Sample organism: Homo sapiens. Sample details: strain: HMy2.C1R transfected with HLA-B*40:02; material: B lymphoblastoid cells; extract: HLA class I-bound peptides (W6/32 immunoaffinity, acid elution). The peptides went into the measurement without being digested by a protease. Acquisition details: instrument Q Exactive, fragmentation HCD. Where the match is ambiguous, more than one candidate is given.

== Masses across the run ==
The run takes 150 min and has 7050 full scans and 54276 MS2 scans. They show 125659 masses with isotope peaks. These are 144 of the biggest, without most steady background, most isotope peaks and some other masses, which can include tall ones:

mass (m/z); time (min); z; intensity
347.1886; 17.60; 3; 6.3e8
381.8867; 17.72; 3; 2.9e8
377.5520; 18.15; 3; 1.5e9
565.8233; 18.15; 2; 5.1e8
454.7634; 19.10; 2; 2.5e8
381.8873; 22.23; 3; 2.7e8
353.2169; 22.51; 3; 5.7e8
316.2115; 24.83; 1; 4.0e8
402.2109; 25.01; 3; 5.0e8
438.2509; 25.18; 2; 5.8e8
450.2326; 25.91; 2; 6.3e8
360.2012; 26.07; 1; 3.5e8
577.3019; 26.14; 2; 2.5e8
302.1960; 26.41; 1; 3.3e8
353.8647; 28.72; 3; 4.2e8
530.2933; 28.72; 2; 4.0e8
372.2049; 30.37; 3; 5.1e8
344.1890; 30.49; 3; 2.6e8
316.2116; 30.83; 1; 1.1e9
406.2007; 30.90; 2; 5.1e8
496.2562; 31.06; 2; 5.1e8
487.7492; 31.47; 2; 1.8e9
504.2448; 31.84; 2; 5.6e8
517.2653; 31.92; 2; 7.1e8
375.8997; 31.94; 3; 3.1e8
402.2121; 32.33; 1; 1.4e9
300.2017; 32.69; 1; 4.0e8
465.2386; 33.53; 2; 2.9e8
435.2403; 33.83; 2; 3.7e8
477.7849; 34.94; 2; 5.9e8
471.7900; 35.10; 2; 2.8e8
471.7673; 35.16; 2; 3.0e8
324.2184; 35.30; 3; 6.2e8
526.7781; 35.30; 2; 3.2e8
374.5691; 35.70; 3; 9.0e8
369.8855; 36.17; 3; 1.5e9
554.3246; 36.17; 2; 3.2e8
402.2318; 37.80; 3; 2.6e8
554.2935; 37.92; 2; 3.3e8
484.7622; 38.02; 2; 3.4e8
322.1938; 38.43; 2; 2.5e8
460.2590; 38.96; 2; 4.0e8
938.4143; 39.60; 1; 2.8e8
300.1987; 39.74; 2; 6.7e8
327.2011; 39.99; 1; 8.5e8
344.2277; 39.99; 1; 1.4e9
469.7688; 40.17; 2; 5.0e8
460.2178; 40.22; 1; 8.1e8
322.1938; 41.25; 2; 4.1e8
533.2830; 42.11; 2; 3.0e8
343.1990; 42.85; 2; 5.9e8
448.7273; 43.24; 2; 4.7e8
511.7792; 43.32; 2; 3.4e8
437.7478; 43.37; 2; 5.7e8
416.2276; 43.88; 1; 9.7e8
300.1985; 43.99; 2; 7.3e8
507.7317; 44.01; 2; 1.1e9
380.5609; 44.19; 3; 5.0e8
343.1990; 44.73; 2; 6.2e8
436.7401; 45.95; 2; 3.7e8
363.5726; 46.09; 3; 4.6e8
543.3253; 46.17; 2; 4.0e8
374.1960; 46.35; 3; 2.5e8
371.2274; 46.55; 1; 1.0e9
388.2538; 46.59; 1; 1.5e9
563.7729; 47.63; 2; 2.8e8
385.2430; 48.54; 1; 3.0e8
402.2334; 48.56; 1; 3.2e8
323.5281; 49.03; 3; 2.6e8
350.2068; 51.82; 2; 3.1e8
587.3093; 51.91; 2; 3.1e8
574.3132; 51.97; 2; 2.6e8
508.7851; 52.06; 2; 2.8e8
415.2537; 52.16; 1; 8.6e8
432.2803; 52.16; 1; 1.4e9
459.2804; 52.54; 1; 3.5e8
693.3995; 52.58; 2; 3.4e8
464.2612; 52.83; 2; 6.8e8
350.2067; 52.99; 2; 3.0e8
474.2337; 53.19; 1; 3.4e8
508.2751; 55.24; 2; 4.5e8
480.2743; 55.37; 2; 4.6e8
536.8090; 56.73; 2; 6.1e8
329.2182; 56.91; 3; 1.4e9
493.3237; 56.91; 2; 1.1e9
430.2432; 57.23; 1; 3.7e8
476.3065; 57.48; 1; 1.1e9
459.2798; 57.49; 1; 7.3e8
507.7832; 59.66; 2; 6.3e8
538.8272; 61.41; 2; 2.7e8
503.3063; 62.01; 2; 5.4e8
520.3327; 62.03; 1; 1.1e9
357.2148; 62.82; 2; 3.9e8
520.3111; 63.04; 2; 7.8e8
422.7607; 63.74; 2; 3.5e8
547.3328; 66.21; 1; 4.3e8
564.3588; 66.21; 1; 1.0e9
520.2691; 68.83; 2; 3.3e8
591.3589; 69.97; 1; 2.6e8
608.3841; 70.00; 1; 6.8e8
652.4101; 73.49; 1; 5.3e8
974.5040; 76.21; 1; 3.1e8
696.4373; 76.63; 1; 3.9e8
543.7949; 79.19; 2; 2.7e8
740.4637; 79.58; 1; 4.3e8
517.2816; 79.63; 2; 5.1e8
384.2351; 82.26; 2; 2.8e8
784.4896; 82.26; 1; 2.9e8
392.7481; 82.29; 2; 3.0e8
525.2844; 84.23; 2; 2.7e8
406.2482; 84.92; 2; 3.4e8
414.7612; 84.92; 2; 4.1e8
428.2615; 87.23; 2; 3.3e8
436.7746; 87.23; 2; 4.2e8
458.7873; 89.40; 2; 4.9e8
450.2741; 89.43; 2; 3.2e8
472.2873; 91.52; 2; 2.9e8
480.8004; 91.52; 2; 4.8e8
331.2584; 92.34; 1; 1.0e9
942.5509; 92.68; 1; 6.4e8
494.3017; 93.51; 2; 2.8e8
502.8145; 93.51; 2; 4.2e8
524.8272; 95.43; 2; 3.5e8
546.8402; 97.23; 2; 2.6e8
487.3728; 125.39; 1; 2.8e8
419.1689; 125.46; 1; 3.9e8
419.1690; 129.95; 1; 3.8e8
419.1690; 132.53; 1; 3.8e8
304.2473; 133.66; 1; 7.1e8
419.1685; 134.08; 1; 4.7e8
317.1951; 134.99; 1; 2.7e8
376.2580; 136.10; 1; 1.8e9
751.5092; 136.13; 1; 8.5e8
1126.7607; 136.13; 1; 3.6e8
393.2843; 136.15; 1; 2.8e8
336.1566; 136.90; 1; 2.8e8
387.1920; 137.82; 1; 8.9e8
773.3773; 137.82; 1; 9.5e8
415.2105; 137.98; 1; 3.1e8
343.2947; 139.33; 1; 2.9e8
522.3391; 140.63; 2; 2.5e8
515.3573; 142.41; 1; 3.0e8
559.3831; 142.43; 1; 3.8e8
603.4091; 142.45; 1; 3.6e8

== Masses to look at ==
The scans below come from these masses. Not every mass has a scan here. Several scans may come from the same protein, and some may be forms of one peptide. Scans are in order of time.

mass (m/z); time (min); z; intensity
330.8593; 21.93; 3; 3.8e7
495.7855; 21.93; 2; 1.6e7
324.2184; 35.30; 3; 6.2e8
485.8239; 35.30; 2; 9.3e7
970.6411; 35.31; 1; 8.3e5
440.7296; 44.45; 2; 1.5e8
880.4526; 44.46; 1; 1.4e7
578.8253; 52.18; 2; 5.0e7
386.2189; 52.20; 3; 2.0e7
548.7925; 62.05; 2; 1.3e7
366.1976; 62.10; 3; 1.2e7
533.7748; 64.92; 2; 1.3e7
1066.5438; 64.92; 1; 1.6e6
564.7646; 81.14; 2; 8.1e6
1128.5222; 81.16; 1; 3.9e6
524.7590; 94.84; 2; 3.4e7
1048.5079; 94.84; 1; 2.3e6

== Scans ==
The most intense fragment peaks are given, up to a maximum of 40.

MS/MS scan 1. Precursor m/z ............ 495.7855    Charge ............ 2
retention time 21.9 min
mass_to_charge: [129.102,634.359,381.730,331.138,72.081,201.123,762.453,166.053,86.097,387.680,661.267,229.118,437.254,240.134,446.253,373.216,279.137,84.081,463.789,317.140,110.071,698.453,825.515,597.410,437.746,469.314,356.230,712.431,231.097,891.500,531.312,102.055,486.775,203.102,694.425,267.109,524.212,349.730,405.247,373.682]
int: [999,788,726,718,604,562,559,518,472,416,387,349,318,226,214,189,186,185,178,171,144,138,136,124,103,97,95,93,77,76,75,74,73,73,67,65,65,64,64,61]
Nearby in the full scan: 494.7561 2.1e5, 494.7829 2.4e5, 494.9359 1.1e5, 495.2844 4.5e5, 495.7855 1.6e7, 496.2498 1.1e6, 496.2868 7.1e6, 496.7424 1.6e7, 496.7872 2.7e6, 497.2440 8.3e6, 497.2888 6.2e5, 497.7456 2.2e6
Assignments: 166.053 is y1 +M(ox), 279.137 is y2 +I, 634.359 is y6, 762.453 is y7 +K, 381.730 is y7++, 891.500 is y8 +E, 446.253 is y8++, 229.118 is b2 +VE, 712.431 is b7, 825.515 is b8 +I, 698.453 is y7-CH4SO, 349.730 is y7-CH4SO++, 373.216 is y7-NH3++, 694.425 is b7-H2O, 201.123 is a2, 463.789 is p-CH4SO++, 356.230 is internal GGKI, 72.081 is immonium V, 84.081 is immonium K-NH3, 86.097 is immonium L/I, 102.055 is immonium E
Peptide: VEKGGKIIM(ox) (0.99)
From: Ubiquitin recognition factor in ER-associated degradation protein 1 (UFD1, Q92890)

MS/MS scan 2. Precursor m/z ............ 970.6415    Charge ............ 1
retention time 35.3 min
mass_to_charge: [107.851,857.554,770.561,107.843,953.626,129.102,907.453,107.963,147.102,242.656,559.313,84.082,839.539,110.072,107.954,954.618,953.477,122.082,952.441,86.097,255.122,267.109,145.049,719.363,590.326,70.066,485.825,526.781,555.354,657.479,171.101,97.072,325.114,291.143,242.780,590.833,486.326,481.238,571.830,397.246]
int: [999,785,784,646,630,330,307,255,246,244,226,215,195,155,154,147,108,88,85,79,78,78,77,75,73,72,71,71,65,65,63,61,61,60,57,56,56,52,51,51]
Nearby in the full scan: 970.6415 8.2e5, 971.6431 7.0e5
Assignments: 657.479 is y5, 770.561 is y6 +L, 555.354 is b5, 839.539 is b7 +KR, 953.626 is p-NH3, 84.082 is immonium K-NH3, 86.097 is immonium L/I
Peptide: AELKIKRL (0.85) or EALLKRKL (0.10)
More than one sequence is compatible with the scan.
From: Large ribosomal subunit protein uL30 (RPL7, P18124)

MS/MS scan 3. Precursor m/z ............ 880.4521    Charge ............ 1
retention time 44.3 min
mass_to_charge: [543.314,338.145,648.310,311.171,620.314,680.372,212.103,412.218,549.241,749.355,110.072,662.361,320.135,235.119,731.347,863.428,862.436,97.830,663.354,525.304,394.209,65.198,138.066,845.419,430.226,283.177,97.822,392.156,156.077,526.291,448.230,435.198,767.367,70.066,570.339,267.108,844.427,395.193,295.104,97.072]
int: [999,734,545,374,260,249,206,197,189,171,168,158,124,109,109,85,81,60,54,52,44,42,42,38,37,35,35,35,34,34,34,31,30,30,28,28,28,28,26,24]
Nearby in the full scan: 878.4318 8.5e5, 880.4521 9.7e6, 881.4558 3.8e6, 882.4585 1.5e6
Assignments: 543.314 is y5, 680.372 is y6 +H, 338.145 is b3 +AEH, 435.198 is b4 +P, 549.241 is b5 +N, 648.310 is b6 +V, 749.355 is b7 +T, 525.304 is y5-H2O, 526.291 is y5-NH3, 662.361 is y6-H2O, 731.347 is b7-H2O, 620.314 is a6, 862.436 is p-H2O, 863.428 is p-NH3, 212.103 is internal PN, 235.119 is internal HP, 267.108 is internal EH, 311.171 is internal PNV, 412.218 is internal PNVT, 448.230 is internal HPNV, 70.066 is immonium P, 110.072 is immonium H
Peptide: AEHPNVTL (0.99)
From: DNA dC->dU-editing enzyme APOBEC-3F (APOBEC3F, Q8IUX4) (or a close relative)

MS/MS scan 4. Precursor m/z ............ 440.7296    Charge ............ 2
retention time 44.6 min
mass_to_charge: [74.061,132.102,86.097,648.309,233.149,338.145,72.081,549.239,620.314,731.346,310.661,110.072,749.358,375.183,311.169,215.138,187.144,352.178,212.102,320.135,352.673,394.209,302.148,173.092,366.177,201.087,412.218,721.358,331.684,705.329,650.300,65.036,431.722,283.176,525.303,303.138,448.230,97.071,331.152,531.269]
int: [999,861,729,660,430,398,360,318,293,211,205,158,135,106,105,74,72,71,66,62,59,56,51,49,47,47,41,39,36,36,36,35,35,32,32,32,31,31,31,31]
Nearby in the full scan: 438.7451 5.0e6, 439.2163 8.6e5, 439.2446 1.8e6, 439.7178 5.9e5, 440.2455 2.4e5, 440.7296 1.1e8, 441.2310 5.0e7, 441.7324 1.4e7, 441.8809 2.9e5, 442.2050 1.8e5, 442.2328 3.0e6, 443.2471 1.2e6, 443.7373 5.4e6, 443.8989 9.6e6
Same neutral mass as scan 3, at another charge and at about the same time. Shared peaks include scan 3's b3, b5, b6 and b7.
Assignments: 132.102 is y1 +L, 233.149 is y2 +T, 201.087 is b2 +AE, 338.145 is b3 +H, 549.239 is b5 +PN, 648.309 is b6 +V, 749.358 is b7 +T, 375.183 is b7++, 215.138 is y2-H2O, 525.303 is y5-H2O, 331.684 is y6-H2O++, 320.135 is b3-H2O, 731.346 is b7-H2O, 366.177 is b7-H2O++, 173.092 is a2, 620.314 is a6, 721.358 is a7, 431.722 is p-H2O++, 212.102 is internal PN, 311.169 is internal PNV, 412.218 is internal PNVT, 448.230 is internal HPNV, 72.081 is immonium V, 74.061 is immonium T, 86.097 is immonium L/I, 110.072 is immonium H
Peptide: AEHPNVTL (0.99)
From: DNA dC->dU-editing enzyme APOBEC-3F (APOBEC3F, Q8IUX4) (or a close relative)

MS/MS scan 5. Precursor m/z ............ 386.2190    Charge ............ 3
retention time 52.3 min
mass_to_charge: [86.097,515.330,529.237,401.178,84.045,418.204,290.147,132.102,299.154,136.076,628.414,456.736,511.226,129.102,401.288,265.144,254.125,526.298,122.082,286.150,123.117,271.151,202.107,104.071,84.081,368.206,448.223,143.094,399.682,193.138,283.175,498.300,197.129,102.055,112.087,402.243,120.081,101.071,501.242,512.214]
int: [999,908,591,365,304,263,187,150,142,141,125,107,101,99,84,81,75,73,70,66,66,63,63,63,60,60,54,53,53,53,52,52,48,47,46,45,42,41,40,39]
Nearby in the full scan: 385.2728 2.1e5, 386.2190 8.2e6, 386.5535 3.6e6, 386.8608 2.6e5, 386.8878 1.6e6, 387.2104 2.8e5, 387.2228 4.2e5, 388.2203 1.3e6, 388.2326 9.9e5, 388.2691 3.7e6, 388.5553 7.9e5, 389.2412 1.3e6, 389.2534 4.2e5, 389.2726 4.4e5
Assignments: 132.102 is y1 +I, 401.288 is y3 +RL, 515.330 is y4 +N, 628.414 is y5 +I, 286.150 is b2 +RE, 401.178 is b3 +D, 529.237 is b4 +Q, 456.736 is b7++ +INR, 498.300 is y4-NH3, 511.226 is b4-H2O, 512.214 is b4-NH3, 448.223 is b7-NH3++, 501.242 is a4, 271.151 is internal NR, 84.045 is immonium E-H2O, 86.097 is immonium L/I, 101.071 is immonium Q, 102.055 is immonium E, 112.087 is immonium R-NH3
Peptide: REDQINRLI (0.99)
From: Large ribosomal subunit protein uL30 (RPL7, P18124)

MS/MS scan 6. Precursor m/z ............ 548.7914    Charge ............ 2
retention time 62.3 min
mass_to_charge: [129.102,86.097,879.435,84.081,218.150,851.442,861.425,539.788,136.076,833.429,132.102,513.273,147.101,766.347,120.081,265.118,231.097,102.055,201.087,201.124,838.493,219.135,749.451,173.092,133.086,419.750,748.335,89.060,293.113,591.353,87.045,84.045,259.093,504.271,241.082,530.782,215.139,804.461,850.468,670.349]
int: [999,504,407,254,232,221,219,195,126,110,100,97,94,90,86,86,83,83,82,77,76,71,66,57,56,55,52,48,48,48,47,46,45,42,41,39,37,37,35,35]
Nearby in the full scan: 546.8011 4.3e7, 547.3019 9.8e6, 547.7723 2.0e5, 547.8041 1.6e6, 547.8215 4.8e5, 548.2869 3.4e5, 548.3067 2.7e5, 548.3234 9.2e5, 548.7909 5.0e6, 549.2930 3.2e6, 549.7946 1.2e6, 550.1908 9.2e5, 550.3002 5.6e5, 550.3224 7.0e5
Assignments: 218.150 is y2 +KA, 838.493 is y7, 419.750 is y7++, 259.093 is b2 +EE, 766.347 is b6, 879.435 is b7 +I, 504.271 is b8++ +K, 201.124 is y2-NH3, 241.082 is b2-H2O, 748.335 is b6-H2O, 861.425 is b7-H2O, 102.055 is a1, 231.097 is a2, 851.442 is a7, 539.788 is p-H2O++, 84.045 is immonium E-H2O, 84.081 is immonium K-NH3, 86.097 is immonium L/I, 120.081 is immonium F
Peptide: EEFRFGIKA (0.99)
From: HAUS augmin-like complex subunit 1 (HAUS1, Q96CS2)

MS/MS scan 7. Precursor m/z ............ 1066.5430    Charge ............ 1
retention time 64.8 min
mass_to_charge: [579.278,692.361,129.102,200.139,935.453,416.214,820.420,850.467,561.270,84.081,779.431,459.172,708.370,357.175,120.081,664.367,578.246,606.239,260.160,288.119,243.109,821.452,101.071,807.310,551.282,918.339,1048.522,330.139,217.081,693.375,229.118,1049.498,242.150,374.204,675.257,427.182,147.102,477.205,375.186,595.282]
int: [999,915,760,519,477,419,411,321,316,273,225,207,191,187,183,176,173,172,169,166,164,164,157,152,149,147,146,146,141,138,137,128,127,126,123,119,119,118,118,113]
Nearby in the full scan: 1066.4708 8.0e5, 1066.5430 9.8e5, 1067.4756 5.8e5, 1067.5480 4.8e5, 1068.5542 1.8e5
Assignments: 375.186 is y3 +QDL, 779.431 is y6 +KYL, 850.467 is y7 +A, 217.081 is b2 +SE, 288.119 is b3 +A, 416.214 is b4 +K, 579.278 is b5 +Y, 692.361 is b6 +L, 820.420 is b7 +Q, 935.453 is b8 +D, 229.118 is y2-H2O, 357.175 is y3-H2O, 561.270 is b5-H2O, 551.282 is a5, 664.367 is a6, 1048.522 is p-H2O, 200.139 is internal AK, 242.150 is internal LQ, 84.081 is immonium K-NH3, 101.071 is immonium Q
Peptide: SEAKYLQDL (0.99)
From: HAUS augmin-like complex subunit 1 (HAUS1, Q96CS2)

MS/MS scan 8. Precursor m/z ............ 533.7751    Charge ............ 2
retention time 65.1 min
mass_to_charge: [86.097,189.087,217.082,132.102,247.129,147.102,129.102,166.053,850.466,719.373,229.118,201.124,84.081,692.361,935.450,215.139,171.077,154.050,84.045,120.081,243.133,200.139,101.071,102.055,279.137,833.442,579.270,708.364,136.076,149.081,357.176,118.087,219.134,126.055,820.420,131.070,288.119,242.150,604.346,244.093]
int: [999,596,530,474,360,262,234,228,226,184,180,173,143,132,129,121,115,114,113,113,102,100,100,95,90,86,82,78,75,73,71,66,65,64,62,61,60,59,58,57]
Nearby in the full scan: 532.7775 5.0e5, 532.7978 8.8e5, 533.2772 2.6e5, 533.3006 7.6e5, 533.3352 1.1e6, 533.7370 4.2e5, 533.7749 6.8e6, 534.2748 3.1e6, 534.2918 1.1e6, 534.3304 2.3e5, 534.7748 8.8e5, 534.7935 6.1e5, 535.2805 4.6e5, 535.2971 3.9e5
Same neutral mass as scan 7, at another charge and at about the same time. The peaks in common include that scan's b2, b3, b6, b7, b8 and y7.
Assignments: 132.102 is y1 +L, 247.129 is y2 +D, 850.466 is y7, 217.082 is b2 +SE, 288.119 is b3 +A, 692.361 is b6 +KYL, 820.420 is b7 +Q, 935.450 is b8 +D, 229.118 is y2-H2O, 357.176 is y3-H2O, 833.442 is y7-NH3, 189.087 is a2, 200.139 is internal AK, 242.150 is internal LQ, 244.093 is internal QD, 84.045 is immonium E-H2O, 84.081 is immonium K-NH3, 86.097 is immonium L/I, 101.071 is immonium Q, 102.055 is immonium E, 136.076 is immonium Y
Peptide: SEAKYLQDL (0.99)
From: HAUS augmin-like complex subunit 1 (HAUS1, Q96CS2)

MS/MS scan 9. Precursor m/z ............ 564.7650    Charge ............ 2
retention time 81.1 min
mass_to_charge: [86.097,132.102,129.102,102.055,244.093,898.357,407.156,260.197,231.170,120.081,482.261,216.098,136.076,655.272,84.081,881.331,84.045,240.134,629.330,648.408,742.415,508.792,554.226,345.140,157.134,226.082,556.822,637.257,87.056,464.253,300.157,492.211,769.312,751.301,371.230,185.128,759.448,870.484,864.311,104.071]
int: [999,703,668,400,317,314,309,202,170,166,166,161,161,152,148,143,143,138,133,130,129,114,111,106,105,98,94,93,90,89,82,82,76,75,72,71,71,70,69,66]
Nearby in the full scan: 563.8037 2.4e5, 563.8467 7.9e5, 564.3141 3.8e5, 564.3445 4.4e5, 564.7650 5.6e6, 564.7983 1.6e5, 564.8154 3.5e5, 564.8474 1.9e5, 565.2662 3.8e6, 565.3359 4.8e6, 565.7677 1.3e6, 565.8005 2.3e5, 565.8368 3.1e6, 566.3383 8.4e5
Assignments: 132.102 is y1 +L, 231.170 is y2 +V, 244.093 is b2 +NE, 407.156 is b3 +Y, 554.226 is b4 +F, 655.272 is b5 +T, 769.312 is b6 +N, 898.357 is b7 +E, 226.082 is b2-H2O, 637.257 is b5-H2O, 751.301 is b6-H2O, 881.331 is b7-NH3, 87.056 is a1, 216.098 is a2, 345.140 is internal TNE, 492.211 is internal FTNE, 84.045 is immonium E-H2O, 86.097 is immonium L/I, 102.055 is immonium E, 120.081 is immonium F, 136.076 is immonium Y
Peptide: NEYFTNEVL (0.99)
From: Nucleosome assembly protein 1-like 1 (NAP1L1, P55209)

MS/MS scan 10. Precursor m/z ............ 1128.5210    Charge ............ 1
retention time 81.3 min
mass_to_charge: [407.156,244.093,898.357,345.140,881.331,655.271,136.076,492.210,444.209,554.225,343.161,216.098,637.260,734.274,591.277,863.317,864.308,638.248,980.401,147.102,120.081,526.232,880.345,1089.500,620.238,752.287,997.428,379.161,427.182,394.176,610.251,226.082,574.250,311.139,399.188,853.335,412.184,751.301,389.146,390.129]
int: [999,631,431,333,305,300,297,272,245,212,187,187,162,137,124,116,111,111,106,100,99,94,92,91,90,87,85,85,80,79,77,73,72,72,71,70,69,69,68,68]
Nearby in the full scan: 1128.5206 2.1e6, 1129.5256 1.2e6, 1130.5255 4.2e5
The same neutral mass as scan 9, at another charge and at about the same time. The peaks in common include that scan's b2, b3, b4, b5 and b7.
Assignments: 244.093 is b2 +NE, 407.156 is b3 +Y, 554.225 is b4 +F, 655.271 is b5 +T, 898.357 is b7 +NE, 997.428 is b8 +V, 637.260 is b5-H2O, 638.248 is b5-NH3, 751.301 is b6-H2O, 752.287 is b6-NH3, 880.345 is b7-H2O, 881.331 is b7-NH3, 980.401 is b8-NH3, 216.098 is a2, 379.161 is a3, 526.232 is a4, 311.139 is internal YF, 343.161 is internal NEV, 345.140 is internal TNE, 394.176 is internal YFT-H2O, 412.184 is internal YFT, 444.209 is internal TNEV, 492.210 is internal FTNE, 120.081 is immonium F, 136.076 is immonium Y
Peptide: NEYFTNEVL (0.99)
From: Nucleosome assembly protein 1-like 1 (NAP1L1, P55209)

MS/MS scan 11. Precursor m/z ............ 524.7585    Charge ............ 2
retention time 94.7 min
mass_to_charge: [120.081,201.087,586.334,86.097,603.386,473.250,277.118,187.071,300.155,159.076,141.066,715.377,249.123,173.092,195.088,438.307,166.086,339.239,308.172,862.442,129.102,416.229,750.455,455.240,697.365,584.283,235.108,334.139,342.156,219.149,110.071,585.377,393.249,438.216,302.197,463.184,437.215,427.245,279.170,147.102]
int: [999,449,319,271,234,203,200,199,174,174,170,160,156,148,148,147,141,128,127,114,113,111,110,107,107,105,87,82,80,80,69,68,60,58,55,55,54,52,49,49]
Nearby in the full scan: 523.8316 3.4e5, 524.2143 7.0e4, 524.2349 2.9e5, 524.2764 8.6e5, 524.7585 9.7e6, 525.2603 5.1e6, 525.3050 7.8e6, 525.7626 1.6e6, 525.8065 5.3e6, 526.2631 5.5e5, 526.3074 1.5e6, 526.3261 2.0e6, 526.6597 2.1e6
Assignments: 279.170 is y2 +FL, 416.229 is y3 +H, 473.250 is y4 +G, 586.334 is y5 +I, 715.377 is y6 +E, 862.442 is y7 +F, 187.071 is b2 +AD, 334.139 is b3 +F, 463.184 is b4 +E, 455.240 is y4-H2O, 697.365 is y6-H2O, 159.076 is a2, 195.088 is internal GH, 249.123 is internal FE-CO, 277.118 is internal FE, 308.172 is internal IGH, 342.156 is internal GHF, 437.215 is internal EIGH, 86.097 is immonium L/I, 110.071 is immonium H, 120.081 is immonium F
Peptide: ADFEIGHFL (0.99)
From: Nucleosome assembly protein 1-like 1 (NAP1L1, P55209)
Probable co-eluting peptide: AEVFPLKVF (2+, m/z 525.30): 166.086 is y1, 201.087 is b2, 300.155 is b3, 393.249 is y3, 603.386 is y5, 750.455 is y6

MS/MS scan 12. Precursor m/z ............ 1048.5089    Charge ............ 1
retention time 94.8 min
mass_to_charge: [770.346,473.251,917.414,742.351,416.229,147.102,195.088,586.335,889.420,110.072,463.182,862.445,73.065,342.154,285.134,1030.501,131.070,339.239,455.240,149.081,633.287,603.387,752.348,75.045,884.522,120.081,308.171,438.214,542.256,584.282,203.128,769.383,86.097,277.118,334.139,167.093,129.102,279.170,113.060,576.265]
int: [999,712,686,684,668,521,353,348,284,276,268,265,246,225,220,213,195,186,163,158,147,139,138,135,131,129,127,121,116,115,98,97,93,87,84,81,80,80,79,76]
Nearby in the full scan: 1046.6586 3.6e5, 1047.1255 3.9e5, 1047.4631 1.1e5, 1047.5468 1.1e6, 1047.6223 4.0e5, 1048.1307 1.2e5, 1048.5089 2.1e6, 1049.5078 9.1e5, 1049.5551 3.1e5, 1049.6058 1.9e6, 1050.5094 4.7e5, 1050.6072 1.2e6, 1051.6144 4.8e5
The same neutral mass as scan 11, at another charge and at about the same time. Recurring here: scan 11's b3, b4, y2, y3, y4, y5 and y7.
Assignments: 279.170 is y2 +FL, 416.229 is y3 +H, 473.251 is y4 +G, 586.335 is y5 +I, 862.445 is y7 +FE, 334.139 is b3 +ADF, 463.182 is b4 +E, 576.265 is b5 +I, 633.287 is b6 +G, 770.346 is b7 +H, 917.414 is b8 +F, 455.240 is y4-H2O, 742.351 is a7, 889.420 is a8, 1030.501 is p-H2O, 167.093 is internal GH-CO, 195.088 is internal GH, 277.118 is internal FE, 285.134 is internal HF, 308.171 is internal IGH, 342.154 is internal GHF, 86.097 is immonium L/I, 110.072 is immonium H, 120.081 is immonium F
Peptide: ADFEIGHFL (0.99)
From: Nucleosome assembly protein 1-like 1 (NAP1L1, P55209)

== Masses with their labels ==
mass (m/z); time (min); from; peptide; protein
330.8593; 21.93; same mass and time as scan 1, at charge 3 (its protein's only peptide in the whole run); VEKGGKIIM(ox); UFD1 (rests on one peptide)
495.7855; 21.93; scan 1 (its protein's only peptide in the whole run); VEKGGKIIM(ox); UFD1 (rests on one peptide)
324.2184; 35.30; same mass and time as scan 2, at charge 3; AELKIKRL; RPL7
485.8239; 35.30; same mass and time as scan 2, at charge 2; AELKIKRL; RPL7
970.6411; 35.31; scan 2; AELKIKRL; RPL7
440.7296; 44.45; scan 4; AEHPNVTL; APOBEC3F (or a close relative)
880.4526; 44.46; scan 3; AEHPNVTL; APOBEC3F (or a close relative)
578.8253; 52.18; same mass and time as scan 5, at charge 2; REDQINRLI; RPL7
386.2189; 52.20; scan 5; REDQINRLI; RPL7
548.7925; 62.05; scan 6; EEFRFGIKA; HAUS1
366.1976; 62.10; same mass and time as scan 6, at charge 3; EEFRFGIKA; HAUS1
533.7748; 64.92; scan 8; SEAKYLQDL; HAUS1
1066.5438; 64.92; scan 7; SEAKYLQDL; HAUS1
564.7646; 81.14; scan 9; NEYFTNEVL; NAP1L1
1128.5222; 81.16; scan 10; NEYFTNEVL; NAP1L1
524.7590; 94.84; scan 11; ADFEIGHFL; NAP1L1
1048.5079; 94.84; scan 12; ADFEIGHFL; NAP1L1

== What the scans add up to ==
- Scans 2 and 5: 2 peptides of Large ribosomal subunit protein uL30 (RPL7, P18124). These scans cover residues 26-33 and 236-244 of its 248 residues.
- Scans 6, 7 and 8: 2 peptides of HAUS augmin-like complex subunit 1 (HAUS1, Q96CS2). These scans cover residues 67-75 and 190-198 of its 278 residues.
- Scans 9, 10, 11 and 12: 2 peptides of Nucleosome assembly protein 1-like 1 (NAP1L1, P55209). These scans cover residues 221-229 and 322-330 of its 391 residues.